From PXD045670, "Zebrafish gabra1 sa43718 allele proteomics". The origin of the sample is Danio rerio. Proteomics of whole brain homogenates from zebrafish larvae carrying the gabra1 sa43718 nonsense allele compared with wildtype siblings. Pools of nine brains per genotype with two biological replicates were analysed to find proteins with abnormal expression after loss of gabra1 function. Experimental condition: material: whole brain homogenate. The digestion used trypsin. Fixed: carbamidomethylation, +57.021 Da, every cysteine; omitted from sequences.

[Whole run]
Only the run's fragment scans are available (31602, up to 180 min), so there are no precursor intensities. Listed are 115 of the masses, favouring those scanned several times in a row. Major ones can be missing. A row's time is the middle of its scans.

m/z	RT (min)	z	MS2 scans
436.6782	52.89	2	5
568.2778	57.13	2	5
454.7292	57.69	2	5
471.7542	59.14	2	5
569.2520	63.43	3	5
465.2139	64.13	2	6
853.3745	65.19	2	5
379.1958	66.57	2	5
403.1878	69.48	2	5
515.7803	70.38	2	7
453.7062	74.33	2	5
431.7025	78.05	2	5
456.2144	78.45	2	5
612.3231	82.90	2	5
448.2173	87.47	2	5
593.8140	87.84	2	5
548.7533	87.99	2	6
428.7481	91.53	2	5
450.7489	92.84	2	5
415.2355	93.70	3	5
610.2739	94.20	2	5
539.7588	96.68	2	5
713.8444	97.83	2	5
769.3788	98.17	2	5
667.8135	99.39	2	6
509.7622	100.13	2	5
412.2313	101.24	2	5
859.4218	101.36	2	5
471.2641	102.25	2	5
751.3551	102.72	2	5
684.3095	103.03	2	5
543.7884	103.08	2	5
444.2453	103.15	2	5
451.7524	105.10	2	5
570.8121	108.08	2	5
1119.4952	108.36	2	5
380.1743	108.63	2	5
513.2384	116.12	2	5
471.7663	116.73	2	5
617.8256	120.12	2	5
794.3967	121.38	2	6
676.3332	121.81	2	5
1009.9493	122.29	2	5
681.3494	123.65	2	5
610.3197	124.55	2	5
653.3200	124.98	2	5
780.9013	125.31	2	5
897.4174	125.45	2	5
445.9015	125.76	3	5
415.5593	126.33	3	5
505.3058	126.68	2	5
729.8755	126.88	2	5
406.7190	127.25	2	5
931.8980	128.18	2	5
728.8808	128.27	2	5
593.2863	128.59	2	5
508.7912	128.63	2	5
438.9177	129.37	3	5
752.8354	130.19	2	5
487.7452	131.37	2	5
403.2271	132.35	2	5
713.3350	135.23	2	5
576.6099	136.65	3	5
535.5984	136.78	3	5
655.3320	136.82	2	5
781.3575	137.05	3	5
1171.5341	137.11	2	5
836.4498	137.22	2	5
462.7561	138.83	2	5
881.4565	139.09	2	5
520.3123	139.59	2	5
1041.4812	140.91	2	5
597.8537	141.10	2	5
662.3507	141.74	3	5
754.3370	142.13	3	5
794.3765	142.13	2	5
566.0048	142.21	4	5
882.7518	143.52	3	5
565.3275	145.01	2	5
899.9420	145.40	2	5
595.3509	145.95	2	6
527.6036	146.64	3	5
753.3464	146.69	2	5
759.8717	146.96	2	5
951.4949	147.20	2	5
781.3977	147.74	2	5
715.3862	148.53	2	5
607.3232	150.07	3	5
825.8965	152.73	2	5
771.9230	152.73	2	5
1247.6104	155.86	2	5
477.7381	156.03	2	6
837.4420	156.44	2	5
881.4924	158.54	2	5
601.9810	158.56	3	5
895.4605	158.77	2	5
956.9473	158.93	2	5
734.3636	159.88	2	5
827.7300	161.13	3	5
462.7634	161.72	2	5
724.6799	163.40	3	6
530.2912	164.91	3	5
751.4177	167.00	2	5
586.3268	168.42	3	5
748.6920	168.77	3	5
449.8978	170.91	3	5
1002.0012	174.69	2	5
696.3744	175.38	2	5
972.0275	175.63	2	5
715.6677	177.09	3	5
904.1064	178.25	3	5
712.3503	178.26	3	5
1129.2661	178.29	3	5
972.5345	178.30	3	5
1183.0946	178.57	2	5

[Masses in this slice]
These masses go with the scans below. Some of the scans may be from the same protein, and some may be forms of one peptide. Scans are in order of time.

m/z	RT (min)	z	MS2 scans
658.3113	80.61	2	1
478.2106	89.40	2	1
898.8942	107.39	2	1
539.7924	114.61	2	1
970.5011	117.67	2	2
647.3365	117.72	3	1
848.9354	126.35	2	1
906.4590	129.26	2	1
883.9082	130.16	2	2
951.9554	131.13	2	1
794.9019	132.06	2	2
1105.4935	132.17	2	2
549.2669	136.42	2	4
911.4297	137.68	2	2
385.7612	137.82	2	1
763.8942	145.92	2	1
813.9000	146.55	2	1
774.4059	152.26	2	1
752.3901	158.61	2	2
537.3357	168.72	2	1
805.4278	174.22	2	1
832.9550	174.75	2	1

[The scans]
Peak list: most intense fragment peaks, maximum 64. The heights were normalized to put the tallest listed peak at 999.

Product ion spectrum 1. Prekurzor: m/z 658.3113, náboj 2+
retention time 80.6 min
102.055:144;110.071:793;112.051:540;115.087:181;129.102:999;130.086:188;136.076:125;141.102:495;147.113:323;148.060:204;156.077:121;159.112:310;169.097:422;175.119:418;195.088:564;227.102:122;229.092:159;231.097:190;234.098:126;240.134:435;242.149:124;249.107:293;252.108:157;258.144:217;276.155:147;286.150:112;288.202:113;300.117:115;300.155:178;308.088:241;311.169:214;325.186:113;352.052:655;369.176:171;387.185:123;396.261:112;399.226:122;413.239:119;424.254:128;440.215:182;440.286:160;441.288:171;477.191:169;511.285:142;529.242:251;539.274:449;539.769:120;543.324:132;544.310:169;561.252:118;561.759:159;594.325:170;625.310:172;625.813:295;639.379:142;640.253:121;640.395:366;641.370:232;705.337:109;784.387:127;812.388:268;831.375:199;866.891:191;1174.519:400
Candidates:
* VSRDPQEPASTE (0.90)
Source protein: Calcium homeostasis endoplasmic reticulum protein isoform X1 (cherp, A0AB32T8Z4)
Assignments:
102.055:144 (immonium E);110.071:793 (none);112.051:540 (none);115.087:181 (none);129.102:999 (none);130.086:188 (none);136.076:125 (none);141.102:495 (none);147.113:323 (none);148.060:204 (y1);156.077:121 (none);159.112:310 (a2);169.097:422 (b2-H2O);175.119:418 (none);195.088:564 (none);227.102:122 (none);229.092:159 (none);231.097:190 (y2-H2O);234.098:126 (none);240.134:435 (none);242.149:124 (none);249.107:293 (y2);252.108:157 (none);258.144:217 (none);276.155:147 (none);286.150:112 (none);288.202:113 (none);300.117:115 (none);300.155:178 (none);308.088:241 (none);311.169:214 (none);325.186:113 (none);352.052:655 (none);369.176:171 (none);387.185:123 (none);396.261:112 (none);399.226:122 (none);413.239:119 (none);424.254:128 (none);440.215:182 (none);440.286:160 (none);441.288:171 (none);477.191:169 (none);511.285:142 (none);529.242:251 (none);539.274:449 (none);539.769:120 (none);543.324:132 (none);544.310:169 (none);561.252:118 (none);561.759:159 (none);594.325:170 (none);625.310:172 (none);625.813:295 (none);639.379:142 (none);640.253:121 (none);640.395:366 (none);641.370:232 (none);705.337:109 (none);784.387:127 (none);812.388:268 (b7);831.375:199 (none);866.891:191 (none);1174.519:400 (none)

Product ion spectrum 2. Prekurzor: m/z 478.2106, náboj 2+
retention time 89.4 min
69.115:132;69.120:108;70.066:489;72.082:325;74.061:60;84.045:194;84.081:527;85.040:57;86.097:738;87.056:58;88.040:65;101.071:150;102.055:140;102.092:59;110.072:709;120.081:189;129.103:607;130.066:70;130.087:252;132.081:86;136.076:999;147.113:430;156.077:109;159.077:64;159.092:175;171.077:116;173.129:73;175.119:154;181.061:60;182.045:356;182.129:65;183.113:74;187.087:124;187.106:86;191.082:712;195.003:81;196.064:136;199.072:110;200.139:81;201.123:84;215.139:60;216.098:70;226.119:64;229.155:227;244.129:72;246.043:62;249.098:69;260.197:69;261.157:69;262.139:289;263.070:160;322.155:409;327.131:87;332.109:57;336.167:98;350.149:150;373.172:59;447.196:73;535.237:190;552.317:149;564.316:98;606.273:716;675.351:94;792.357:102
Candidates:
* YWAGSEDK (0.99)
Source protein: DNA repair nuclease APEX1 (apex1, A0MTA1)
Assignments:
69.115:132 (none);69.120:108 (none);70.066:489 (none);72.082:325 (none);74.061:60 (none);84.045:194 (immonium E-H2O);84.081:527 (immonium K-NH3);85.040:57 (none);86.097:738 (none);87.056:58 (none);88.040:65 (immonium D);101.071:150 (none);102.055:140 (immonium E);102.092:59 (none);110.072:709 (none);120.081:189 (none);129.103:607 (y1-H2O);130.066:70 (none);130.087:252 (y1-NH3);132.081:86 (none);136.076:999 (immonium Y);147.113:430 (y1);156.077:109 (none);159.077:64 (none);159.092:175 (immonium W);171.077:116 (none);173.129:73 (none);175.119:154 (none);181.061:60 (none);182.045:356 (none);182.129:65 (none);183.113:74 (none);187.087:124 (none);187.106:86 (none);191.082:712 (none);195.003:81 (none);196.064:136 (none);199.072:110 (none);200.139:81 (none);201.123:84 (none);215.139:60 (none);216.098:70 (int. AGS);226.119:64 (none);229.155:227 (none);244.129:72 (y2-H2O);246.043:62 (none);249.098:69 (none);260.197:69 (none);261.157:69 (none);262.139:289 (y2);263.070:160 (none);322.155:409 (a2);327.131:87 (none);332.109:57 (int. SED);336.167:98 (none);350.149:150 (b2);373.172:59 (y3-H2O);447.196:73 (none);535.237:190 (y5);552.317:149 (none);564.316:98 (none);606.273:716 (y6);675.351:94 (none);792.357:102 (y7)

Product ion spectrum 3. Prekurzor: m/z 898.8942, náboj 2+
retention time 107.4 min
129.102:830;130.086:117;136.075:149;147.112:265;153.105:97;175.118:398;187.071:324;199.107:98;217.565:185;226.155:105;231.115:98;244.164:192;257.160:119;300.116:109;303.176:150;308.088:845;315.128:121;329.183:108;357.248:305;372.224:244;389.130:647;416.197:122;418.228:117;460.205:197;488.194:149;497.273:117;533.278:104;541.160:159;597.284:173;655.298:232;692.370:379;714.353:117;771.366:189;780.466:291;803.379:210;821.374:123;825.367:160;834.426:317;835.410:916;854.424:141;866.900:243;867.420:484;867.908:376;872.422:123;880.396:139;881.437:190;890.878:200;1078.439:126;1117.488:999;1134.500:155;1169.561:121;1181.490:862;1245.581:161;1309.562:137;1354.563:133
Candidates:
* DASDVKPENEDFM[+15.9949]QR (0.99)
Source protein: Uncharacterized protein isoform X1 (itih3b.2, A0A8M6Z906)
Assignments:
129.102:830 (none);130.086:117 (none);136.075:149 (none);147.112:265 (none);153.105:97 (none);175.118:398 (y1);187.071:324 (b2);199.107:98 (none);217.565:185 (none);226.155:105 (none);231.115:98 (none);244.164:192 (none);257.160:119 (none);300.116:109 (none);303.176:150 (y2);308.088:845 (none);315.128:121 (none);329.183:108 (none);357.248:305 (none);372.224:244 (none);389.130:647 (b4);416.197:122 (none);418.228:117 (none);460.205:197 (a5);488.194:149 (b5);497.273:117 (none);533.278:104 (y4-CH4SO);541.160:159 (none);597.284:173 (y4);655.298:232 (y10^2+);692.370:379 (none);714.353:117 (none);771.366:189 (none);780.466:291 (none);803.379:210 (none);821.374:123 (none);825.367:160 (b8-NH3);834.426:317 (none);835.410:916 (none);854.424:141 (none);866.900:243 (none);867.420:484 (none);867.908:376 (none);872.422:123 (none);880.396:139 (none);881.437:190 (none);890.878:200 (none);1078.439:126 (none);1117.488:999 (y9-CH4SO);1134.500:155 (none);1169.561:121 (none);1181.490:862 (y9);1245.581:161 (y10-CH4SO);1309.562:137 (y10);1354.563:133 (none)

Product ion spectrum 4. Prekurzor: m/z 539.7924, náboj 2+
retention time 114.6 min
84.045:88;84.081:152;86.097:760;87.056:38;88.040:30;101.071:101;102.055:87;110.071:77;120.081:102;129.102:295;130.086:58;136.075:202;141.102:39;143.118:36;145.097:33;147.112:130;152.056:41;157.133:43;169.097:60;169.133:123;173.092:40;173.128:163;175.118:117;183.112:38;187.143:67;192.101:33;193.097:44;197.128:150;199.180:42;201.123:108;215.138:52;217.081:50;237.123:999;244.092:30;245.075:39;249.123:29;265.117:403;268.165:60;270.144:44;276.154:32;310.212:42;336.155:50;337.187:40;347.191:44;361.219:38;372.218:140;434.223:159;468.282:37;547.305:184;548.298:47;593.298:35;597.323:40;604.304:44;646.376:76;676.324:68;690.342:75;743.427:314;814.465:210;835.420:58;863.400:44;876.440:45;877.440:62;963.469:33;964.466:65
Candidates:
* TAYISGLPEK (0.99)
Source protein: 39S ribosomal protein S30, mitochondrial (mrps30, A3KP99)
Assignments:
84.045:88 (immonium E-H2O);84.081:152 (immonium K-NH3);86.097:760 (immonium L/I);87.056:38 (none);88.040:30 (none);101.071:101 (none);102.055:87 (immonium E);110.071:77 (none);120.081:102 (none);129.102:295 (y1-H2O);130.086:58 (y1-NH3);136.075:202 (immonium Y);141.102:39 (none);143.118:36 (none);145.097:33 (a2);147.112:130 (y1);152.056:41 (none);157.133:43 (none);169.097:60 (none);169.133:123 (none);173.092:40 (b2);173.128:163 (none);175.118:117 (none);183.112:38 (none);187.143:67 (none);192.101:33 (none);193.097:44 (none);197.128:150 (none);199.180:42 (none);201.123:108 (none);215.138:52 (none);217.081:50 (none);237.123:999 (none);244.092:30 (none);245.075:39 (none);249.123:29 (none);265.117:403 (none);268.165:60 (int. GLP);270.144:44 (none);276.154:32 (y2);310.212:42 (none);336.155:50 (b3);337.187:40 (none);347.191:44 (none);361.219:38 (none);372.218:140 (y7^2+);434.223:159 (none);468.282:37 (y4-H2O);547.305:184 (none);548.298:47 (none);593.298:35 (b6);597.323:40 (none);604.304:44 (none);646.376:76 (none);676.324:68 (none);690.342:75 (none);743.427:314 (y7);814.465:210 (none);835.420:58 (none);863.400:44 (none);876.440:45 (none);877.440:62 (none);963.469:33 (none);964.466:65 (none)

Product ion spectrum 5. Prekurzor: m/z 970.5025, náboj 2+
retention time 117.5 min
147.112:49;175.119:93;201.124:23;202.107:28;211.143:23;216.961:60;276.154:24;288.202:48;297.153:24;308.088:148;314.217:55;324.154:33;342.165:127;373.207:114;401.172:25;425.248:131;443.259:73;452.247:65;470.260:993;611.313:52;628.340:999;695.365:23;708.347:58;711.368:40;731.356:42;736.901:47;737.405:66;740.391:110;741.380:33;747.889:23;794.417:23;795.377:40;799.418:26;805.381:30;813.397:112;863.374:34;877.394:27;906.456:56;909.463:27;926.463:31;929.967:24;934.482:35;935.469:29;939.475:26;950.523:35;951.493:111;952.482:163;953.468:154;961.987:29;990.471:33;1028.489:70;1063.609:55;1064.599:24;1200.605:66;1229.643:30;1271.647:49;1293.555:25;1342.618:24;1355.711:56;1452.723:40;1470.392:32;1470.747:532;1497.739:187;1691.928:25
Candidates:
* KGKEPEAPILYEDPPEK (0.99)
Source protein: DNA repair nuclease APEX1 (apex1, A0MTA1)
Assignments:
147.112:49 (y1);175.119:93 (none);201.124:23 (none);202.107:28 (none);211.143:23 (int. PI);216.961:60 (none);276.154:24 (y2);288.202:48 (none);297.153:24 (none);308.088:148 (none);314.217:55 (b3);324.154:33 (int. PPE);342.165:127 (none);373.207:114 (y3);401.172:25 (none);425.248:131 (b4-H2O);443.259:73 (b4);452.247:65 (y4-H2O);470.260:993 (y4);611.313:52 (none);628.340:999 (none);695.365:23 (none);708.347:58 (none);711.368:40 (none);731.356:42 (int. PILYED);736.901:47 (none);737.405:66 (none);740.391:110 (b7);741.380:33 (none);747.889:23 (none);794.417:23 (none);795.377:40 (none);799.418:26 (none);805.381:30 (y14-NH3^2+);813.397:112 (none);863.374:34 (none);877.394:27 (y7);906.456:56 (y16^2+);909.463:27 (none);926.463:31 (none);929.967:24 (none);934.482:35 (none);935.469:29 (none);939.475:26 (none);950.523:35 (b9);951.493:111 (none);952.482:163 (none);953.468:154 (none);961.987:29 (p-NH3^2+);990.471:33 (y8);1028.489:70 (none);1063.609:55 (b10);1064.599:24 (none);1200.605:66 (y10);1229.643:30 (none);1271.647:49 (y11);1293.555:25 (none);1342.618:24 (none);1355.711:56 (b12);1452.723:40 (b13-H2O);1470.392:32 (none);1470.747:532 (b13);1497.739:187 (y13);1691.928:25 (none)

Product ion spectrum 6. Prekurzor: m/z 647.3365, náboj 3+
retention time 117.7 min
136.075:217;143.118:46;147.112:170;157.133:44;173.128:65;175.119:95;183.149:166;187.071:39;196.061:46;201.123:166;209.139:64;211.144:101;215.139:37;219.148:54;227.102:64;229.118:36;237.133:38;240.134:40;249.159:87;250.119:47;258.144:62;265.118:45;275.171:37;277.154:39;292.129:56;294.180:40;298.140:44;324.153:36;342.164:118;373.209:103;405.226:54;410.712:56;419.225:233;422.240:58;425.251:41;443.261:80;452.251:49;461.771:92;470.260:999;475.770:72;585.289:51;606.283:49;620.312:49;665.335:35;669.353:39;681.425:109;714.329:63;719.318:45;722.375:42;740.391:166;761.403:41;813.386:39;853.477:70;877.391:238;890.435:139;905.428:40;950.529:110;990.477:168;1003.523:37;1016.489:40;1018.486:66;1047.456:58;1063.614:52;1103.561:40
The same neutral mass as scan 5, in a different charge state and at about the same time. Shared peaks include that scan's b7, b9, b10, y1, y3, y4, y7 and y8.
Candidates:
* KGKEPEAPILYEDPPEK (0.99)
Source protein: DNA repair nuclease APEX1 (apex1, A0MTA1)
Assignments:
136.075:217 (immonium Y);143.118:46 (none);147.112:170 (y1);157.133:44 (none);173.128:65 (none);175.119:95 (none);183.149:166 (int. PI-CO);187.071:39 (none);196.061:46 (none);201.123:166 (none);209.139:64 (none);211.144:101 (int. PI);215.139:37 (none);219.148:54 (none);227.102:64 (int. EP);229.118:36 (none);237.133:38 (none);240.134:40 (none);249.159:87 (int. LY-CO);250.119:47 (none);258.144:62 (y2-H2O);265.118:45 (none);275.171:37 (none);277.154:39 (int. LY);292.129:56 (none);294.180:40 (none);298.140:44 (int. PEA);324.153:36 (int. PPE);342.164:118 (none);373.209:103 (y3);405.226:54 (none);410.712:56 (b8-NH3^2+);419.225:233 (b8^2+);422.240:58 (none);425.251:41 (b4-H2O);443.261:80 (b4);452.251:49 (y4-H2O);461.771:92 (none);470.260:999 (y4);475.770:72 (b9^2+);585.289:51 (y5);606.283:49 (none);620.312:49 (none);665.335:35 (none);669.353:39 (b6);681.425:109 (none);714.329:63 (y6);719.318:45 (none);722.375:42 (b7-H2O);740.391:166 (b7);761.403:41 (none);813.386:39 (none);853.477:70 (none);877.391:238 (y7);890.435:139 (none);905.428:40 (none);950.529:110 (b9);990.477:168 (y8);1003.523:37 (none);1016.489:40 (none);1018.486:66 (none);1047.456:58 (none);1063.614:52 (b10);1103.561:40 (y9)

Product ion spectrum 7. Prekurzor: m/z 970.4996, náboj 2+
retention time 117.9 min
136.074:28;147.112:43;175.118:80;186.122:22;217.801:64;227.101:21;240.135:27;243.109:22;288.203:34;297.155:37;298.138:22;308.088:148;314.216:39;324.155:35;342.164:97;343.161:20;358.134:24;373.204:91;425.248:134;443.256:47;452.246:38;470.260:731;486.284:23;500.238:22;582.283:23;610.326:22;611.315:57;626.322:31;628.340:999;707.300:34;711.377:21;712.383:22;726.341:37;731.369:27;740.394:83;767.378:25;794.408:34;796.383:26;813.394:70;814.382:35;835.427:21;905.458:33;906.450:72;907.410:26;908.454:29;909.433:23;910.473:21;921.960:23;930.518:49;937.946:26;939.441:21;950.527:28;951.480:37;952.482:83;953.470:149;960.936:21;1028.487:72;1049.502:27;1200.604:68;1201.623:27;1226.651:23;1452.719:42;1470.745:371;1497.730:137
Same neutral mass as scan 6, in a different charge state and at about the same time. Shared peaks include scan 6's b4, b7, b9, y1, y3 and y4.
Candidates:
* KGKEPEAPILYEDPPEK (0.90)
Source protein: DNA repair nuclease APEX1 (apex1, A0MTA1)
Assignments:
136.074:28 (immonium Y);147.112:43 (y1);175.118:80 (none);186.122:22 (b2);217.801:64 (none);227.101:21 (int. EP);240.135:27 (none);243.109:22 (none);288.203:34 (none);297.155:37 (none);298.138:22 (int. PEA);308.088:148 (none);314.216:39 (b3);324.155:35 (int. PPE);342.164:97 (none);343.161:20 (none);358.134:24 (none);373.204:91 (y3);425.248:134 (b4-H2O);443.256:47 (b4);452.246:38 (y4-H2O);470.260:731 (y4);486.284:23 (none);500.238:22 (none);582.283:23 (none);610.326:22 (none);611.315:57 (none);626.322:31 (none);628.340:999 (none);707.300:34 (none);711.377:21 (none);712.383:22 (none);726.341:37 (none);731.369:27 (none);740.394:83 (b7);767.378:25 (none);794.408:34 (none);796.383:26 (none);813.394:70 (none);814.382:35 (none);835.427:21 (none);905.458:33 (none);906.450:72 (y16^2+);907.410:26 (none);908.454:29 (none);909.433:23 (none);910.473:21 (none);921.960:23 (none);930.518:49 (none);937.946:26 (none);939.441:21 (none);950.527:28 (b9);951.480:37 (none);952.482:83 (none);953.470:149 (none);960.936:21 (none);1028.487:72 (none);1049.502:27 (none);1200.604:68 (y10);1201.623:27 (none);1226.651:23 (b11);1452.719:42 (b13-H2O);1470.745:371 (b13);1497.730:137 (y13)

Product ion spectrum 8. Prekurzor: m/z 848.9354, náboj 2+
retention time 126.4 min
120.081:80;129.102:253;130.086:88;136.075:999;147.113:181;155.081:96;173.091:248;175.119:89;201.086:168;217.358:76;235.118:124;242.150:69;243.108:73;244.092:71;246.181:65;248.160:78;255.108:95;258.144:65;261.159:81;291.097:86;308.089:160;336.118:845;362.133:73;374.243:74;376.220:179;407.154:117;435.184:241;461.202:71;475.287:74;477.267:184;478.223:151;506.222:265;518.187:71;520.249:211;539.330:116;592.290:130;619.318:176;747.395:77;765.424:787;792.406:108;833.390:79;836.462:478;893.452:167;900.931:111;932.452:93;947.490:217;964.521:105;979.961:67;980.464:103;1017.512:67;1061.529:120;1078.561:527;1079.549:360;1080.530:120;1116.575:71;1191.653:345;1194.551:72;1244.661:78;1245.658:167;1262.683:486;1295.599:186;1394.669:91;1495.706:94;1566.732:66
Candidates:
* DGYVALNQAPEGHVVK (0.99)
Source protein: ATP-dependent RNA helicase (ddx1, F1R2L8)
Assignments:
120.081:80 (none);129.102:253 (y1-H2O);130.086:88 (y1-NH3);136.075:999 (immonium Y);147.113:181 (y1);155.081:96 (none);173.091:248 (none);175.119:89 (none);201.086:168 (none);217.358:76 (none);235.118:124 (none);242.150:69 (none);243.108:73 (int. NQ);244.092:71 (none);246.181:65 (y2);248.160:78 (none);255.108:95 (none);258.144:65 (none);261.159:81 (none);291.097:86 (none);308.089:160 (none);336.118:845 (b3);362.133:73 (none);374.243:74 (none);376.220:179 (none);407.154:117 (none);435.184:241 (b4);461.202:71 (none);475.287:74 (none);477.267:184 (none);478.223:151 (none);506.222:265 (b5);518.187:71 (none);520.249:211 (int. PEGHV);539.330:116 (y5);592.290:130 (none);619.318:176 (int. PEGHVV);747.395:77 (none);765.424:787 (y7);792.406:108 (none);833.390:79 (none);836.462:478 (y8);893.452:167 (none);900.931:111 (none);932.452:93 (b9);947.490:217 (y9-NH3);964.521:105 (y9);979.961:67 (none);980.464:103 (none);1017.512:67 (none);1061.529:120 (y10-NH3);1078.561:527 (y10);1079.549:360 (none);1080.530:120 (none);1116.575:71 (none);1191.653:345 (y11);1194.551:72 (none);1244.661:78 (none);1245.658:167 (y12-NH3);1262.683:486 (y12);1295.599:186 (none);1394.669:91 (none);1495.706:94 (none);1566.732:66 (none)
Probably co-isolated: AENGTISAPHATVTDGETSLDTQTK/3 at m/z 848.74, with b2 (201.086) | y2 (248.160) | y3 (376.220) | y4 (477.267) | y5 (592.290) | y7 (792.406) | y8 (893.452) | y11 (1194.551) | y12 (1295.599) | y13 (1394.669) | y14 (1495.706)

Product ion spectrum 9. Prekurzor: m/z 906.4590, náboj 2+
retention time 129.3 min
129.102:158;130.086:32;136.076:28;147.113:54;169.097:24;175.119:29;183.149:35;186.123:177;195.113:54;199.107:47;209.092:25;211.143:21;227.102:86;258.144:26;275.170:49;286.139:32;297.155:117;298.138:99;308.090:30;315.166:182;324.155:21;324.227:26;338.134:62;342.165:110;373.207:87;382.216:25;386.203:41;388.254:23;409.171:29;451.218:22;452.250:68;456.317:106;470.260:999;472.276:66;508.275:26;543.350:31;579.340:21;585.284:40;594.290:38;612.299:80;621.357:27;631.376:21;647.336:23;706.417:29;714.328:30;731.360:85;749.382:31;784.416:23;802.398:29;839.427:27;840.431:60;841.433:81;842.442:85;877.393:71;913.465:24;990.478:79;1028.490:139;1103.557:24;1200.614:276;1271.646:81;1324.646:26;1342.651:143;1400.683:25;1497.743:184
Compared with scan 7, the neutral mass is about 128.08 Da lighter. The peaks in common include scan 7's y1, y3, y4, y10 and y13. Shifted by that mass: that scan's b7 to 612.299 (b6 here), b13 to 1342.651 (b12 here).
Candidates:
* GKEPEAPILYEDPPEK (0.99)
Source protein: DNA repair nuclease APEX1 (apex1, A0MTA1)
Assignments:
129.102:158 (y1-H2O);130.086:32 (y1-NH3);136.076:28 (immonium Y);147.113:54 (y1);169.097:24 (b2-NH3);175.119:29 (none);183.149:35 (int. PI-CO);186.123:177 (b2);195.113:54 (int. PP);199.107:47 (int. EP-CO);209.092:25 (int. EP-H2O);211.143:21 (int. PI);227.102:86 (int. EP);258.144:26 (y2-H2O);275.170:49 (none);286.139:32 (none);297.155:117 (b3-H2O);298.138:99 (b3-NH3);308.090:30 (none);315.166:182 (b3);324.155:21 (int. PPE);324.227:26 (int. PIL);338.134:62 (none);342.165:110 (none);373.207:87 (y3);382.216:25 (none);386.203:41 (none);388.254:23 (none);409.171:29 (none);451.218:22 (none);452.250:68 (y4-H2O);456.317:106 (none);470.260:999 (y4);472.276:66 (none);508.275:26 (int. PEAPI);543.350:31 (none);579.340:21 (none);585.284:40 (y5);594.290:38 (b6-H2O);612.299:80 (b6);621.357:27 (int. PEAPIL);631.376:21 (none);647.336:23 (none);706.417:29 (none);714.328:30 (y6);731.360:85 (int. PILYED);749.382:31 (y13^2+);784.416:23 (none);802.398:29 (none);839.427:27 (none);840.431:60 (none);841.433:81 (none);842.442:85 (none);877.393:71 (y7);913.465:24 (none);990.478:79 (y8);1028.490:139 (none);1103.557:24 (y9);1200.614:276 (y10);1271.646:81 (y11);1324.646:26 (b12-H2O);1342.651:143 (b12);1400.683:25 (y12);1497.743:184 (y13)

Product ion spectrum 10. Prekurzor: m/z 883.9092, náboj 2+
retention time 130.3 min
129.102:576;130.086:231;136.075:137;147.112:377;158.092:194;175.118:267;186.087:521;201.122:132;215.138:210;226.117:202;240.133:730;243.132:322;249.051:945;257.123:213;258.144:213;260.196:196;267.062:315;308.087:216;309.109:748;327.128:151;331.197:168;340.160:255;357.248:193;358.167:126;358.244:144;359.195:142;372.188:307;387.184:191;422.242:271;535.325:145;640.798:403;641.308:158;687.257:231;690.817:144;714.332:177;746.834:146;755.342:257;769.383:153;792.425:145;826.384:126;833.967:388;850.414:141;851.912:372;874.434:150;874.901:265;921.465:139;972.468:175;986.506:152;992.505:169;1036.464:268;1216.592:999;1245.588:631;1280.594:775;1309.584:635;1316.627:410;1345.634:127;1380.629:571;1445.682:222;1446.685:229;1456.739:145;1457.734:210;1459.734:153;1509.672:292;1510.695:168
Candidates:
* NAATEPFGEQAEVTM[+15.9949]R (0.99)
Source protein: carbonyl reductase (NADPH) (cbr1l, A0A8N7UZW2)
Assignments:
129.102:576 (none);130.086:231 (none);136.075:137 (none);147.112:377 (none);158.092:194 (a2);175.118:267 (y1);186.087:521 (b2);201.122:132 (none);215.138:210 (none);226.117:202 (none);240.133:730 (none);243.132:322 (none);249.051:945 (none);257.123:213 (b3);258.144:213 (none);260.196:196 (none);267.062:315 (none);308.087:216 (none);309.109:748 (none);327.128:151 (none);331.197:168 (none);340.160:255 (b4-H2O);357.248:193 (none);358.167:126 (b4);358.244:144 (none);359.195:142 (none);372.188:307 (none);387.184:191 (none);422.242:271 (none);535.325:145 (none);640.798:403 (y11^2+);641.308:158 (none);687.257:231 (none);690.817:144 (none);714.332:177 (none);746.834:146 (y13-H2O^2+);755.342:257 (none);769.383:153 (none);792.425:145 (none);826.384:126 (none);833.967:388 (none);850.414:141 (y7);851.912:372 (none);874.434:150 (none);874.901:265 (p-H2O^2+);921.465:139 (none);972.468:175 (y9-CH4SO);986.506:152 (none);992.505:169 (none);1036.464:268 (y9);1216.592:999 (y11-CH4SO);1245.588:631 (none);1280.594:775 (y11);1309.584:635 (none);1316.627:410 (none);1345.634:127 (y12-CH4SO);1380.629:571 (none);1445.682:222 (b14);1446.685:229 (y13-CH4SO);1456.739:145 (none);1457.734:210 (none);1459.734:153 (none);1509.672:292 (none);1510.695:168 (y13)

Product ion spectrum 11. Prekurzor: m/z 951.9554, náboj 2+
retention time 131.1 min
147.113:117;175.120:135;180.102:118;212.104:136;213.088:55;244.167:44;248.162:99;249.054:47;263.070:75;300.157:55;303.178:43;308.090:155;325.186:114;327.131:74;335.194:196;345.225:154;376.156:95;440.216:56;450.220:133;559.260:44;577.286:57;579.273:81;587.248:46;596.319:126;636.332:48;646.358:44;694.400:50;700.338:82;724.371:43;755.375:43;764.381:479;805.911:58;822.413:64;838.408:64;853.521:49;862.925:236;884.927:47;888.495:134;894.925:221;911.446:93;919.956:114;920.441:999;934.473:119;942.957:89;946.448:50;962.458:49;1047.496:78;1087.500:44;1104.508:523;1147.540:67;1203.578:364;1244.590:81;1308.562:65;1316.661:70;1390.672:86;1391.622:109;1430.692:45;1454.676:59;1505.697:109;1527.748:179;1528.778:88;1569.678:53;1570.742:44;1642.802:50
Candidates:
* LVAEVEDGQSNDLTEQR (0.90)
Source protein: Urotensin-related peptide 1 isoform X1 (urp1, A0AC58H5G1)
Assignments:
147.113:117 (none);175.120:135 (y1);180.102:118 (none);212.104:136 (none);213.088:55 (none);244.167:44 (none);248.162:99 (none);249.054:47 (none);263.070:75 (none);300.157:55 (none);303.178:43 (y2);308.090:155 (none);325.186:114 (none);327.131:74 (none);335.194:196 (none);345.225:154 (none);376.156:95 (none);440.216:56 (none);450.220:133 (none);559.260:44 (none);577.286:57 (none);579.273:81 (none);587.248:46 (none);596.319:126 (none);636.332:48 (none);646.358:44 (y5);694.400:50 (none);700.338:82 (none);724.371:43 (none);755.375:43 (none);764.381:479 (none);805.911:58 (none);822.413:64 (none);838.408:64 (none);853.521:49 (none);862.925:236 (none);884.927:47 (none);888.495:134 (none);894.925:221 (none);911.446:93 (none);919.956:114 (none);920.441:999 (none);934.473:119 (none);942.957:89 (p-H2O^2+);946.448:50 (none);962.458:49 (y8);1047.496:78 (none);1087.500:44 (none);1104.508:523 (none);1147.540:67 (y10);1203.578:364 (none);1244.590:81 (none);1308.562:65 (none);1316.661:70 (none);1390.672:86 (none);1391.622:109 (y12);1430.692:45 (none);1454.676:59 (b14-NH3);1505.697:109 (none);1527.748:179 (none);1528.778:88 (none);1569.678:53 (none);1570.742:44 (none);1642.802:50 (none)
Probably co-isolated: DNPLRPEEM[+15.9949]NLEDSTK/2 at m/z 952.44, with y1 (147.113) | y2 (248.162) | b3 (327.131) | y3 (335.194) | b4 (440.216) | y4 (450.220) | b5 (596.319) | b7 (822.413) | y11 (1308.562)

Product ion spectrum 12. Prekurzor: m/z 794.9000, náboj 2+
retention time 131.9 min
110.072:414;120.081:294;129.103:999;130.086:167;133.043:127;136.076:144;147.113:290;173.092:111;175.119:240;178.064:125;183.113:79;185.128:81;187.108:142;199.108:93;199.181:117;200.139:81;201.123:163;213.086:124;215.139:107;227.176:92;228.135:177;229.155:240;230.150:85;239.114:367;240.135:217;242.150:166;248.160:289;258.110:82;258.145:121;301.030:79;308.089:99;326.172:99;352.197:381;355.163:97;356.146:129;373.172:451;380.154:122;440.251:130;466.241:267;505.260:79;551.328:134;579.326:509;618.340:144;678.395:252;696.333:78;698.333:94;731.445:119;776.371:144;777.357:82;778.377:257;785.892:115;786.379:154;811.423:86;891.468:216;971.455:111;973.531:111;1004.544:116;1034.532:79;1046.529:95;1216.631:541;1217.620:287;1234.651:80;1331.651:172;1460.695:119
Candidates:
* KEDPDILCLQETK (0.99)
Source protein: DNA repair nuclease APEX1 (apex1, A0MTA1)
Assignments:
110.072:414 (none);120.081:294 (none);129.103:999 (y1-H2O);130.086:167 (y1-NH3);133.043:127 (immonium C(cam));136.076:144 (none);147.113:290 (y1);173.092:111 (none);175.119:240 (none);178.064:125 (none);183.113:79 (none);185.128:81 (none);187.108:142 (none);199.108:93 (none);199.181:117 (none);200.139:81 (none);201.123:163 (none);213.086:124 (none);215.139:107 (none);227.176:92 (none);228.135:177 (none);229.155:240 (none);230.150:85 (a2);239.114:367 (none);240.135:217 (b2-H2O);242.150:166 (none);248.160:289 (y2);258.110:82 (none);258.145:121 (b2);301.030:79 (none);308.089:99 (none);326.172:99 (int. PDI);352.197:381 (none);355.163:97 (b3-H2O);356.146:129 (b3-NH3);373.172:451 (b3);380.154:122 (none);440.251:130 (none);466.241:267 (none);505.260:79 (y4);551.328:134 (none);579.326:509 (none);618.340:144 (y5);678.395:252 (none);696.333:78 (none);698.333:94 (b6);731.445:119 (none);776.371:144 (none);777.357:82 (none);778.377:257 (y6);785.892:115 (p-H2O^2+);786.379:154 (p-NH3^2+);811.423:86 (b7);891.468:216 (y7);971.455:111 (b8);973.531:111 (none);1004.544:116 (y8);1034.532:79 (none);1046.529:95 (none);1216.631:541 (y10);1217.620:287 (none);1234.651:80 (none);1331.651:172 (y11);1460.695:119 (y12)

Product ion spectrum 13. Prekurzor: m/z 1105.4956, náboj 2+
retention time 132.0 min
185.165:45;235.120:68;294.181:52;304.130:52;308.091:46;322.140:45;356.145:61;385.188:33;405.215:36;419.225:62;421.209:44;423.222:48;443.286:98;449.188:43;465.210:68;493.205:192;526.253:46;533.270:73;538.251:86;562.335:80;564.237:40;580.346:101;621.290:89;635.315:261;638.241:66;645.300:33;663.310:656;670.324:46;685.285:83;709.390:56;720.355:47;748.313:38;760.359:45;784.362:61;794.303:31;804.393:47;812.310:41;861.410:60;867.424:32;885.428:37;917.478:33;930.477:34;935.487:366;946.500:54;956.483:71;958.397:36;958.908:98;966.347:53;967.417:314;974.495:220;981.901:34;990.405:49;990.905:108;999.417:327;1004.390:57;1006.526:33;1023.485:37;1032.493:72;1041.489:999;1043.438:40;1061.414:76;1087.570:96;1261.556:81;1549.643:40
Candidates:
* VIPGFM[+15.9949]CQGGDFTNHNGTGGK (0.90)
Source protein: Peptidyl-prolyl cis-trans isomerase (ppiaa, A0A8M1PHT1)
Assignments:
185.165:45 (a2);235.120:68 (none);294.181:52 (none);304.130:52 (none);308.091:46 (none);322.140:45 (none);356.145:61 (none);385.188:33 (none);405.215:36 (none);419.225:62 (y5);421.209:44 (none);423.222:48 (none);443.286:98 (none);449.188:43 (none);465.210:68 (none);493.205:192 (none);526.253:46 (none);533.270:73 (y6);538.251:86 (none);562.335:80 (none);564.237:40 (none);580.346:101 (none);621.290:89 (none);635.315:261 (none);638.241:66 (none);645.300:33 (none);663.310:656 (none);670.324:46 (y7);685.285:83 (none);709.390:56 (none);720.355:47 (none);748.313:38 (none);760.359:45 (none);784.362:61 (y8);794.303:31 (none);804.393:47 (none);812.310:41 (none);861.410:60 (none);867.424:32 (none);885.428:37 (y9);917.478:33 (none);930.477:34 (none);935.487:366 (none);946.500:54 (none);956.483:71 (none);958.397:36 (none);958.908:98 (none);966.347:53 (none);967.417:314 (y19-CH4SO^2+);974.495:220 (none);981.901:34 (none);990.405:49 (y19-H2O^2+);990.905:108 (y19-NH3^2+);999.417:327 (y19^2+);1004.390:57 (none);1006.526:33 (none);1023.485:37 (none);1032.493:72 (y10);1041.489:999 (none);1043.438:40 (none);1061.414:76 (none);1087.570:96 (none);1261.556:81 (y13);1549.643:40 (y15)

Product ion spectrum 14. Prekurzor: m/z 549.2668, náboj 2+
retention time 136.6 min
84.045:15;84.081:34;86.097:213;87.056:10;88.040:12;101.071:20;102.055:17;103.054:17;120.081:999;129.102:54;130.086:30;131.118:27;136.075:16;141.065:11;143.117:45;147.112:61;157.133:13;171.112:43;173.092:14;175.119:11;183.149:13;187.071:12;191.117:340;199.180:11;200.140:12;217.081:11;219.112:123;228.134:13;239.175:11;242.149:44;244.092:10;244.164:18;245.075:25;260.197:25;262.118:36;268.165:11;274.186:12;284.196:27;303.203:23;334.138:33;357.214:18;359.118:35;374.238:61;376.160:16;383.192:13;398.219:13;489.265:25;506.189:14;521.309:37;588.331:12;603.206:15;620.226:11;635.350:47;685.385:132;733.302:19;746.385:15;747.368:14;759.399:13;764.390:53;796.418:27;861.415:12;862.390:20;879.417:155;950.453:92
Candidates:
* FADENFNLK (0.99)
Source protein: Peptidyl-prolyl cis-trans isomerase (ppiaa, A0A8M1PHT1)
Assignments:
84.045:15 (immonium E-H2O);84.081:34 (immonium K-NH3);86.097:213 (immonium L/I);87.056:10 (immonium N);88.040:12 (immonium D);101.071:20 (none);102.055:17 (immonium E);103.054:17 (none);120.081:999 (immonium F);129.102:54 (y1-H2O);130.086:30 (y1-NH3);131.118:27 (none);136.075:16 (none);141.065:11 (none);143.117:45 (none);147.112:61 (y1);157.133:13 (none);171.112:43 (none);173.092:14 (none);175.119:11 (none);183.149:13 (none);187.071:12 (int. AD);191.117:340 (a2);199.180:11 (none);200.140:12 (int. NL-CO);217.081:11 (int. DE-CO);219.112:123 (b2);228.134:13 (int. NL);239.175:11 (none);242.149:44 (none);244.092:10 (int. EN);244.164:18 (none);245.075:25 (int. DE);260.197:25 (y2);262.118:36 (int. NF);268.165:11 (none);274.186:12 (none);284.196:27 (none);303.203:23 (none);334.138:33 (b3);357.214:18 (y3-NH3);359.118:35 (int. DEN);374.238:61 (y3);376.160:16 (int. NFN);383.192:13 (none);398.219:13 (none);489.265:25 (none);506.189:14 (int. DENF);521.309:37 (y4);588.331:12 (none);603.206:15 (none);620.226:11 (none);635.350:47 (y5);685.385:132 (none);733.302:19 (none);746.385:15 (y6-H2O);747.368:14 (y6-NH3);759.399:13 (none);764.390:53 (y6);796.418:27 (none);861.415:12 (y7-H2O);862.390:20 (y7-NH3);879.417:155 (y7);950.453:92 (y8)

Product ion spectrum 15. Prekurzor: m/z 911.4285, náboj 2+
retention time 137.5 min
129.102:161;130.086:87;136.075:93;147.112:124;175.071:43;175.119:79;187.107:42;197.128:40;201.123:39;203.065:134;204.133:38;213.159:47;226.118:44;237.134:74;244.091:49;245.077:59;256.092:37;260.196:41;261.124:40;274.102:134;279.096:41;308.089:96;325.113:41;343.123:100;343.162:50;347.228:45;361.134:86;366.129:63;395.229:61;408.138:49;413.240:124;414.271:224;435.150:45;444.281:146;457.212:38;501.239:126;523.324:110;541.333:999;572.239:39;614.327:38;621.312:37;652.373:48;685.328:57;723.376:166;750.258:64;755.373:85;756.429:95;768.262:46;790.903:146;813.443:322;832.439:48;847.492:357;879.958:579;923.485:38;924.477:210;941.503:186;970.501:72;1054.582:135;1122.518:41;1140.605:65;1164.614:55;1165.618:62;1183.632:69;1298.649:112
Candidates:
* SDASYDEIQGSQPPSLK (0.99)
Source protein: Uncharacterized protein isoform X1 (itih3b.2, A0A8M6Z906)
Assignments:
129.102:161 (y1-H2O);130.086:87 (y1-NH3);136.075:93 (immonium Y);147.112:124 (y1);175.071:43 (a2);175.119:79 (none);187.107:42 (none);197.128:40 (none);201.123:39 (int. SL);203.065:134 (b2);204.133:38 (none);213.159:47 (none);226.118:44 (int. QP);237.134:74 (none);244.091:49 (none);245.077:59 (int. DE);256.092:37 (b3-H2O);260.196:41 (y2);261.124:40 (none);274.102:134 (b3);279.096:41 (int. YD);308.089:96 (none);325.113:41 (none);343.123:100 (b4-H2O);343.162:50 (none);347.228:45 (y3);361.134:86 (b4);366.129:63 (int. SYD);395.229:61 (int. PPSL);408.138:49 (int. YDE);413.240:124 (none);414.271:224 (none);435.150:45 (none);444.281:146 (y4);457.212:38 (none);501.239:126 (none);523.324:110 (y5-H2O);541.333:999 (y5);572.239:39 (none);614.327:38 (none);621.312:37 (none);652.373:48 (none);685.328:57 (none);723.376:166 (none);750.258:64 (b7-H2O);755.373:85 (none);756.429:95 (y7);768.262:46 (b7);790.903:146 (none);813.443:322 (y8);832.439:48 (none);847.492:357 (none);879.958:579 (none);923.485:38 (y9-H2O);924.477:210 (y9-NH3);941.503:186 (y9);970.501:72 (none);1054.582:135 (y10);1122.518:41 (none);1140.605:65 (none);1164.614:55 (none);1165.618:62 (y11-H2O);1183.632:69 (y11);1298.649:112 (y12)

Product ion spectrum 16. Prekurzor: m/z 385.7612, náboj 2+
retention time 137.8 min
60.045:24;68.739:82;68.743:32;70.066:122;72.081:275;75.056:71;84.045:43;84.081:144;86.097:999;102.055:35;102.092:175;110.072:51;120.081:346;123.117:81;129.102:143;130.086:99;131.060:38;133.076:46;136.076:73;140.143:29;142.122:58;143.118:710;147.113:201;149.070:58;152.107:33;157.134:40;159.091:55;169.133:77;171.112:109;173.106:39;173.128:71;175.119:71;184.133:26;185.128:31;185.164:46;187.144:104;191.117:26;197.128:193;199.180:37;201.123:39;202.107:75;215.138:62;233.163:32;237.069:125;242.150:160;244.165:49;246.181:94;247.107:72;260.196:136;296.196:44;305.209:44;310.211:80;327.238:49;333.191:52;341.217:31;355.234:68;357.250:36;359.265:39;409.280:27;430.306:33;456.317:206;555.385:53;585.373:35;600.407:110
Candidates:
* GIGLAIVK (0.85)
Source protein: carbonyl reductase (NADPH) (cbr1l, A0A8N7UZW2)
Assignments:
60.045:24 (none);68.739:82 (none);68.743:32 (none);70.066:122 (none);72.081:275 (immonium V);75.056:71 (none);84.045:43 (none);84.081:144 (immonium K-NH3);86.097:999 (immonium L/I);102.055:35 (none);102.092:175 (none);110.072:51 (none);120.081:346 (none);123.117:81 (none);129.102:143 (y1-H2O);130.086:99 (y1-NH3);131.060:38 (none);133.076:46 (none);136.076:73 (none);140.143:29 (none);142.122:58 (none);143.118:710 (a2);147.113:201 (y1);149.070:58 (none);152.107:33 (none);157.134:40 (int. LA-CO);159.091:55 (none);169.133:77 (none);171.112:109 (b2);173.106:39 (none);173.128:71 (none);175.119:71 (none);184.133:26 (none);185.128:31 (int. LA);185.164:46 (none);187.144:104 (none);191.117:26 (none);197.128:193 (none);199.180:37 (none);201.123:39 (none);202.107:75 (none);215.138:62 (none);233.163:32 (none);237.069:125 (none);242.150:160 (int. GLA);244.165:49 (none);246.181:94 (y2);247.107:72 (none);260.196:136 (none);296.196:44 (none);305.209:44 (none);310.211:80 (none);327.238:49 (none);333.191:52 (none);341.217:31 (b4);355.234:68 (int. IGLA);357.250:36 (y7^2+);359.265:39 (y3);409.280:27 (none);430.306:33 (y4);456.317:206 (none);555.385:53 (none);585.373:35 (none);600.407:110 (y6)

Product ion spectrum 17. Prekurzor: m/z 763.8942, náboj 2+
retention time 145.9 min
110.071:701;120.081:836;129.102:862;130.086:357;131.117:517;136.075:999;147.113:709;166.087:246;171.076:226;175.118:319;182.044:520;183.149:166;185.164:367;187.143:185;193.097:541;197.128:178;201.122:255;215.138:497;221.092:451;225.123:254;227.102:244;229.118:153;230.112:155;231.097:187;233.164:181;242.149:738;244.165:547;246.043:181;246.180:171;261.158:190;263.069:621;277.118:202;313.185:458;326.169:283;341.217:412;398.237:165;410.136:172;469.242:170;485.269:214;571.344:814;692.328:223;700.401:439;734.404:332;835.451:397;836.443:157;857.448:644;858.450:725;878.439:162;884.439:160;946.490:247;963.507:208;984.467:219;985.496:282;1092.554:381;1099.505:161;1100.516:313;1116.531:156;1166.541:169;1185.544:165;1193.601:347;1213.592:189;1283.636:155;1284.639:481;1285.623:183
Candidates:
* GYLTEQTYPEVVK (0.99)
Source protein: Serine/threonine protein phosphatase 2A regulatory subunit (ppp2r5ea, Q8AXX6)
Assignments:
110.071:701 (none);120.081:836 (none);129.102:862 (y1-H2O);130.086:357 (y1-NH3);131.117:517 (none);136.075:999 (immonium Y);147.113:709 (y1);166.087:246 (none);171.076:226 (none);175.118:319 (none);182.044:520 (none);183.149:166 (none);185.164:367 (none);187.143:185 (none);193.097:541 (a2);197.128:178 (none);201.122:255 (none);215.138:497 (none);221.092:451 (b2);225.123:254 (none);227.102:244 (none);229.118:153 (none);230.112:155 (none);231.097:187 (none);233.164:181 (none);242.149:738 (none);244.165:547 (none);246.043:181 (none);246.180:171 (y2);261.158:190 (none);263.069:621 (none);277.118:202 (none);313.185:458 (none);326.169:283 (int. PEV);341.217:412 (none);398.237:165 (none);410.136:172 (none);469.242:170 (none);485.269:214 (none);571.344:814 (y5);692.328:223 (b6);700.401:439 (none);734.404:332 (y6);835.451:397 (y7);836.443:157 (none);857.448:644 (none);858.450:725 (none);878.439:162 (none);884.439:160 (none);946.490:247 (y8-NH3);963.507:208 (y8);984.467:219 (none);985.496:282 (none);1092.554:381 (y9);1099.505:161 (none);1100.516:313 (none);1116.531:156 (none);1166.541:169 (none);1185.544:165 (none);1193.601:347 (y10);1213.592:189 (none);1283.636:155 (none);1284.639:481 (none);1285.623:183 (none)

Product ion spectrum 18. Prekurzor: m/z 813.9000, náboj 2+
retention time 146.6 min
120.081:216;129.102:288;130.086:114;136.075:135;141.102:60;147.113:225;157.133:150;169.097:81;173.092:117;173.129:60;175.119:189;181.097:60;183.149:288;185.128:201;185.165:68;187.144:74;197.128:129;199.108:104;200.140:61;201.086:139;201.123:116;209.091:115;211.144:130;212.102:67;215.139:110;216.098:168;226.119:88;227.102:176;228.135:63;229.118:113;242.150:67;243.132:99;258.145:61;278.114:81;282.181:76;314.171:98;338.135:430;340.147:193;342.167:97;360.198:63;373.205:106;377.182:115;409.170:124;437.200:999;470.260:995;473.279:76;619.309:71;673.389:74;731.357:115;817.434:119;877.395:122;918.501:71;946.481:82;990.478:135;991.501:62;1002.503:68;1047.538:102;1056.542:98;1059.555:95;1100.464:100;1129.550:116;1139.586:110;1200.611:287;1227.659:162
Compared with scan 9, the neutral mass is about 185.12 Da lighter. Recurring here: that scan's y1, y3, y4, y7, y8 and y10.
Candidates:
* EPEAPILYEDPPEK (0.99)
Source protein: DNA repair nuclease APEX1 (apex1, A0MTA1)
Assignments:
120.081:216 (none);129.102:288 (y1-H2O);130.086:114 (y1-NH3);136.075:135 (immonium Y);141.102:60 (none);147.113:225 (y1);157.133:150 (none);169.097:81 (none);173.092:117 (none);173.129:60 (none);175.119:189 (none);181.097:60 (none);183.149:288 (none);185.128:201 (none);185.165:68 (none);187.144:74 (none);197.128:129 (none);199.108:104 (a2);200.140:61 (none);201.086:139 (none);201.123:116 (none);209.091:115 (b2-H2O);211.144:130 (none);212.102:67 (none);215.139:110 (none);216.098:168 (none);226.119:88 (none);227.102:176 (b2);228.135:63 (none);229.118:113 (none);242.150:67 (none);243.132:99 (none);258.145:61 (y2-H2O);278.114:81 (none);282.181:76 (int. API);314.171:98 (none);338.135:430 (b3-H2O);340.147:193 (none);342.167:97 (none);360.198:63 (none);373.205:106 (y3);377.182:115 (none);409.170:124 (b4-H2O);437.200:999 (none);470.260:995 (y4);473.279:76 (none);619.309:71 (b6-H2O);673.389:74 (none);731.357:115 (int. PILYED);817.434:119 (none);877.395:122 (y7);918.501:71 (none);946.481:82 (none);990.478:135 (y8);991.501:62 (none);1002.503:68 (none);1047.538:102 (none);1056.542:98 (none);1059.555:95 (none);1100.464:100 (none);1129.550:116 (none);1139.586:110 (none);1200.611:287 (y10);1227.659:162 (none)

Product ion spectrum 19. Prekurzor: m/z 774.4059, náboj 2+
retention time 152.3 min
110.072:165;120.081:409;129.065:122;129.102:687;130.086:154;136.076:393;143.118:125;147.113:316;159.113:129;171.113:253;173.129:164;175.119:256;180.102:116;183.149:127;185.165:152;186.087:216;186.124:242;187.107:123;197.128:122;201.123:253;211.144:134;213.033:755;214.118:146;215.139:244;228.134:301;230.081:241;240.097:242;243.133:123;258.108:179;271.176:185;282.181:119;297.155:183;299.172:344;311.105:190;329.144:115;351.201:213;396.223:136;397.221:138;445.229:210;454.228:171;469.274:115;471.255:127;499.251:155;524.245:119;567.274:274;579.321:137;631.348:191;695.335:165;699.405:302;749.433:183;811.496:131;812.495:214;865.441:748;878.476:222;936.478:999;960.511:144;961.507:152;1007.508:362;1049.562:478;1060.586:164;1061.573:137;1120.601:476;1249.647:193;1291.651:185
Candidates:
* LGQEAIAGLQSEGFK (0.99)
Source protein: carbonyl reductase (NADPH) (cbr1l, A0A8N7UZW2)
Assignments:
110.072:165 (none);120.081:409 (immonium F);129.065:122 (none);129.102:687 (y1-H2O);130.086:154 (y1-NH3);136.076:393 (none);143.118:125 (a2);147.113:316 (y1);159.113:129 (none);171.113:253 (b2);173.129:164 (none);175.119:256 (none);180.102:116 (none);183.149:127 (none);185.165:152 (none);186.087:216 (none);186.124:242 (none);187.107:123 (none);197.128:122 (none);201.123:253 (none);211.144:134 (none);213.033:755 (none);214.118:146 (none);215.139:244 (none);228.134:301 (none);230.081:241 (none);240.097:242 (none);243.133:123 (none);258.108:179 (none);271.176:185 (a3);282.181:119 (none);297.155:183 (none);299.172:344 (b3);311.105:190 (none);329.144:115 (int. QEA);351.201:213 (y3);396.223:136 (none);397.221:138 (none);445.229:210 (none);454.228:171 (none);469.274:115 (none);471.255:127 (a5);499.251:155 (b5);524.245:119 (none);567.274:274 (y5);579.321:137 (none);631.348:191 (none);695.335:165 (y6);699.405:302 (none);749.433:183 (none);811.496:131 (none);812.495:214 (none);865.441:748 (y8);878.476:222 (none);936.478:999 (y9);960.511:144 (none);961.507:152 (none);1007.508:362 (none);1049.562:478 (y10);1060.586:164 (none);1061.573:137 (none);1120.601:476 (y11);1249.647:193 (y12);1291.651:185 (none)

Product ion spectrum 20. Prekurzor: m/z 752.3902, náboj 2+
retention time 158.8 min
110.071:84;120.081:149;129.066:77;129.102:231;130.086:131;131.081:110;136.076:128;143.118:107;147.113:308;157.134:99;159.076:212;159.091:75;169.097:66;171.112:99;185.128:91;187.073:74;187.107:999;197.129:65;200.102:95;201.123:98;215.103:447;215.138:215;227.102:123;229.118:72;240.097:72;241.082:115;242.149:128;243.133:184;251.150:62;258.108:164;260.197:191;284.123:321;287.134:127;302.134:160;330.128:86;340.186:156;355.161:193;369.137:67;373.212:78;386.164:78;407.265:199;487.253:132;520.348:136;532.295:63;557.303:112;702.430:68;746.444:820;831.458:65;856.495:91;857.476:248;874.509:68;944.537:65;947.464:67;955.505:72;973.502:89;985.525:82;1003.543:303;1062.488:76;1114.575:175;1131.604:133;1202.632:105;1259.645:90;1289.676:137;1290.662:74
Candidates:
* DVSAQEQPELFLK (0.99)
Source protein: Serine/threonine protein phosphatase 2A regulatory subunit (ppp2r5ea, Q8AXX6)
Assignments:
110.071:84 (none);120.081:149 (immonium F);129.066:77 (none);129.102:231 (y1-H2O);130.086:131 (y1-NH3);131.081:110 (int. SA-CO);136.076:128 (none);143.118:107 (none);147.113:308 (y1);157.134:99 (none);159.076:212 (int. SA);159.091:75 (none);169.097:66 (none);171.112:99 (none);185.128:91 (none);187.073:74 (none);187.107:999 (a2);197.129:65 (none);200.102:95 (int. AQ);201.123:98 (none);215.103:447 (b2);215.138:215 (int. EL-CO);227.102:123 (int. PE);229.118:72 (none);240.097:72 (int. QE-H2O);241.082:115 (none);242.149:128 (none);243.133:184 (int. EL);251.150:62 (none);258.108:164 (int. QE);260.197:191 (y2);284.123:321 (b3-H2O);287.134:127 (int. SAQ);302.134:160 (b3);330.128:86 (none);340.186:156 (int. PEL);355.161:193 (b4-H2O);369.137:67 (none);373.212:78 (none);386.164:78 (int. QEQ);407.265:199 (y3);487.253:132 (int. PELF);520.348:136 (y4);532.295:63 (none);557.303:112 (y9-H2O^2+);702.430:68 (none);746.444:820 (y6);831.458:65 (none);856.495:91 (y7-H2O);857.476:248 (y7-NH3);874.509:68 (y7);944.537:65 (none);947.464:67 (none);955.505:72 (none);973.502:89 (none);985.525:82 (y8-H2O);1003.543:303 (y8);1062.488:76 (none);1114.575:175 (y9-NH3);1131.604:133 (y9);1202.632:105 (y10);1259.645:90 (none);1289.676:137 (y11);1290.662:74 (none)

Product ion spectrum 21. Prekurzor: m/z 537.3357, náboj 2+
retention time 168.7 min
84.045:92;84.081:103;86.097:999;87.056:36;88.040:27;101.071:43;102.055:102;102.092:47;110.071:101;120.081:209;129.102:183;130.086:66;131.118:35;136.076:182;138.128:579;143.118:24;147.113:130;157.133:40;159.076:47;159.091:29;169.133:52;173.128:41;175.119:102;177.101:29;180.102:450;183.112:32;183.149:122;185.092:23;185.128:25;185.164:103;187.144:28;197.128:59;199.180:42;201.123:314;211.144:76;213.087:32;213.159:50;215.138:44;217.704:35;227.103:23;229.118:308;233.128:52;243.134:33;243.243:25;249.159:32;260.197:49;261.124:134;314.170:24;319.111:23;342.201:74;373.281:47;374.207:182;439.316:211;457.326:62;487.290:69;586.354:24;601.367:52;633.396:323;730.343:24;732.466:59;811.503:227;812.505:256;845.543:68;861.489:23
Candidates:
* VELVPYLLK (0.99)
Source protein: DnaJ homolog subfamily C member 13 isoform X3 (LOC101887092, A0AC58IT53)
Assignments:
84.045:92 (immonium E-H2O);84.081:103 (immonium K-NH3);86.097:999 (immonium L/I);87.056:36 (none);88.040:27 (none);101.071:43 (none);102.055:102 (immonium E);102.092:47 (none);110.071:101 (none);120.081:209 (none);129.102:183 (y1-H2O);130.086:66 (y1-NH3);131.118:35 (none);136.076:182 (immonium Y);138.128:579 (none);143.118:24 (none);147.113:130 (y1);157.133:40 (none);159.076:47 (none);159.091:29 (none);169.133:52 (none);173.128:41 (none);175.119:102 (none);177.101:29 (none);180.102:450 (none);183.112:32 (none);183.149:122 (none);185.092:23 (none);185.128:25 (none);185.164:103 (none);187.144:28 (none);197.128:59 (none);199.180:42 (none);201.123:314 (a2);211.144:76 (none);213.087:32 (none);213.159:50 (none);215.138:44 (none);217.704:35 (none);227.103:23 (none);229.118:308 (b2);233.128:52 (none);243.134:33 (none);243.243:25 (none);249.159:32 (none);260.197:49 (y2);261.124:134 (none);314.170:24 (none);319.111:23 (none);342.201:74 (b3);373.281:47 (y3);374.207:182 (int. PYL);439.316:211 (none);457.326:62 (none);487.290:69 (int. PYLL);586.354:24 (none);601.367:52 (none);633.396:323 (y5);730.343:24 (none);732.466:59 (y6);811.503:227 (none);812.505:256 (none);845.543:68 (y7);861.489:23 (none)

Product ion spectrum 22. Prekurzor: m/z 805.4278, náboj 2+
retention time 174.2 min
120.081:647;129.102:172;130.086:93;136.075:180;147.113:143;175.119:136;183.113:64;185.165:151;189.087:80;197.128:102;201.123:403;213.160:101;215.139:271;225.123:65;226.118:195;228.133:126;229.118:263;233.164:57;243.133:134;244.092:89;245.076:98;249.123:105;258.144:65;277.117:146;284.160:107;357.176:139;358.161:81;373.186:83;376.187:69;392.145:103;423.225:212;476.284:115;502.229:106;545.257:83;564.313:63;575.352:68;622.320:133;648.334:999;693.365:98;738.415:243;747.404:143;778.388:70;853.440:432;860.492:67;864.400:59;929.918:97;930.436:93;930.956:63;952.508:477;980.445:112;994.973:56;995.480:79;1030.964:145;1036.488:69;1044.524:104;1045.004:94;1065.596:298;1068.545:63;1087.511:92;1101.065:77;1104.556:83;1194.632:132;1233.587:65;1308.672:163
Candidates:
* STLNELVDYVTLSR (0.99)
Source protein: Serine/threonine protein phosphatase 2A regulatory subunit (ppp2r5ea, Q8AXX6)
Assignments:
120.081:647 (none);129.102:172 (none);130.086:93 (none);136.075:180 (immonium Y);147.113:143 (none);175.119:136 (y1);183.113:64 (none);185.165:151 (none);189.087:80 (b2);197.128:102 (none);201.123:403 (none);213.160:101 (none);215.139:271 (none);225.123:65 (none);226.118:195 (none);228.133:126 (none);229.118:263 (none);233.164:57 (none);243.133:134 (none);244.092:89 (none);245.076:98 (none);249.123:105 (none);258.144:65 (none);277.117:146 (none);284.160:107 (b3-H2O);357.176:139 (int. LNE);358.161:81 (none);373.186:83 (none);376.187:69 (none);392.145:103 (none);423.225:212 (none);476.284:115 (y4);502.229:106 (none);545.257:83 (b5);564.313:63 (none);575.352:68 (y5);622.320:133 (none);648.334:999 (none);693.365:98 (none);738.415:243 (y6);747.404:143 (none);778.388:70 (none);853.440:432 (y7);860.492:67 (none);864.400:59 (none);929.918:97 (none);930.436:93 (none);930.956:63 (none);952.508:477 (y8);980.445:112 (none);994.973:56 (none);995.480:79 (none);1030.964:145 (none);1036.488:69 (none);1044.524:104 (none);1045.004:94 (none);1065.596:298 (y9);1068.545:63 (none);1087.511:92 (none);1101.065:77 (none);1104.556:83 (none);1194.632:132 (y10);1233.587:65 (none);1308.672:163 (y11)

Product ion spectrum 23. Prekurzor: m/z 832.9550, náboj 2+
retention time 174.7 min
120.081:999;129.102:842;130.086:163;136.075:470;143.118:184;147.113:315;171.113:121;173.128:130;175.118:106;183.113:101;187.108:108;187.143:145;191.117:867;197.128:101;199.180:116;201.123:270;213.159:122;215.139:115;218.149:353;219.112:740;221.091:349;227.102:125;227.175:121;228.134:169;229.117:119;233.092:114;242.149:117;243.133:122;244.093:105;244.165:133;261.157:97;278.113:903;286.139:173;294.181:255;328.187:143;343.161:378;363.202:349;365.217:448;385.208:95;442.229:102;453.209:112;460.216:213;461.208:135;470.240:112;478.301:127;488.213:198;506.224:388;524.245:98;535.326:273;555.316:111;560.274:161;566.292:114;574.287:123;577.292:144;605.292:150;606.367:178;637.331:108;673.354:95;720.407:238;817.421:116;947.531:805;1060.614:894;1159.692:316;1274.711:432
Candidates:
* YGGLDVLINNAGIAFK (0.99)
Source protein: carbonyl reductase (NADPH) (cbr1l, A0A8N7UZW2)
Assignments:
120.081:999 (immonium F);129.102:842 (y1-H2O);130.086:163 (y1-NH3);136.075:470 (immonium Y);143.118:184 (int. GL-CO);147.113:315 (y1);171.113:121 (int. GL);173.128:130 (none);175.118:106 (none);183.113:101 (none);187.108:108 (none);187.143:145 (none);191.117:867 (int. AF-CO);197.128:101 (none);199.180:116 (int. LI-CO);201.123:270 (int. LD-CO);213.159:122 (int. VL);215.139:115 (none);218.149:353 (none);219.112:740 (int. AF);221.091:349 (b2);227.102:125 (none);227.175:121 (int. LI);228.134:169 (int. IN);229.117:119 (int. LD);233.092:114 (none);242.149:117 (int. AGI);243.133:122 (none);244.093:105 (none);244.165:133 (none);261.157:97 (none);278.113:903 (b3);286.139:173 (int. GLD);294.181:255 (y2);328.187:143 (int. LDV);343.161:378 (int. GGLD);363.202:349 (none);365.217:448 (y3);385.208:95 (int. GLDV);442.229:102 (none);453.209:112 (none);460.216:213 (none);461.208:135 (none);470.240:112 (none);478.301:127 (y4);488.213:198 (b5-H2O);506.224:388 (b5);524.245:98 (none);535.326:273 (y5);555.316:111 (none);560.274:161 (none);566.292:114 (none);574.287:123 (none);577.292:144 (none);605.292:150 (b6);606.367:178 (none);637.331:108 (none);673.354:95 (none);720.407:238 (y7);817.421:116 (y8-NH3);947.531:805 (y9);1060.614:894 (y10);1159.692:316 (y11);1274.711:432 (y12)

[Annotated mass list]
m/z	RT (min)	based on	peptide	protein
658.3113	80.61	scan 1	VSRDPQEPASTE	cherp
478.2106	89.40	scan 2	YWAGSEDK	apex1
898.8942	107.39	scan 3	DASDVKPENEDFM[+15.9949]QR	itih3b.2
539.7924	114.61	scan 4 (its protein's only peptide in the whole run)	TAYISGLPEK	mrps30 (rests on one peptide)
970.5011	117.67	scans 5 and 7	KGKEPEAPILYEDPPEK	apex1
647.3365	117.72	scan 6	KGKEPEAPILYEDPPEK	apex1
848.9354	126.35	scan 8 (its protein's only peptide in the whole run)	DGYVALNQAPEGHVVK	ddx1 (rests on one peptide)
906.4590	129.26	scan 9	GKEPEAPILYEDPPEK	apex1
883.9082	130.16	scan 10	NAATEPFGEQAEVTM[+15.9949]R	cbr1l
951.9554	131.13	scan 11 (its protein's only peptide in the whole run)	LVAEVEDGQSNDLTEQR	urp1 (rests on one peptide)
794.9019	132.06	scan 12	KEDPDILCLQETK	apex1
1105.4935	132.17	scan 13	VIPGFM[+15.9949]CQGGDFTNHNGTGGK	ppiaa
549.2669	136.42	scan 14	FADENFNLK	ppiaa
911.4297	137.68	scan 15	SDASYDEIQGSQPPSLK	itih3b.2
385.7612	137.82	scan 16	GIGLAIVK	cbr1l
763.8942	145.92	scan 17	GYLTEQTYPEVVK	ppp2r5ea
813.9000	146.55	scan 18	EPEAPILYEDPPEK	apex1
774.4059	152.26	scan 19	LGQEAIAGLQSEGFK	cbr1l
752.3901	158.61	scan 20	DVSAQEQPELFLK	ppp2r5ea
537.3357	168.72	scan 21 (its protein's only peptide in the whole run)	VELVPYLLK	DnaJ homolog subfamily C member 13 isoform X3 (A0AC58IT53) (rests on one peptide)
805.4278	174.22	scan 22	STLNELVDYVTLSR	ppp2r5ea
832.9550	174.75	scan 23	YGGLDVLINNAGIAFK	cbr1l

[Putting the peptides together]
- Scans 2, 5, 6, 7, 9, 12 and 18: 5 peptides of DNA repair nuclease APEX1 (apex1, A0MTA1). These scans cover residues 28-44, 79-91 and 111-118 of its 310 residues.
- Scans 3 and 15: 2 peptides of Uncharacterized protein isoform X1 (itih3b.2, A0A8M6Z906). These scans cover residues 520-534 and 866-882 of its 929 residues.
- Scans 10, 16, 19 and 23: 4 peptides of carbonyl reductase (NADPH) (cbr1l, A0A8N7UZW2). These scans cover residues 14-21, 41-55 and 81-112 of its 277 residues.
- Scans 13 and 14: 2 peptides of Peptidyl-prolyl cis-trans isomerase (ppiaa, A0A8M1PHT1). These scans cover residues 56-76 and 83-91 of its 164 residues.
- Scans 17, 20 and 22: 3 peptides of Serine/threonine protein phosphatase 2A regulatory subunit (ppp2r5ea, Q8AXX6). These scans cover residues 53-65 and 91-117 of its 468 residues.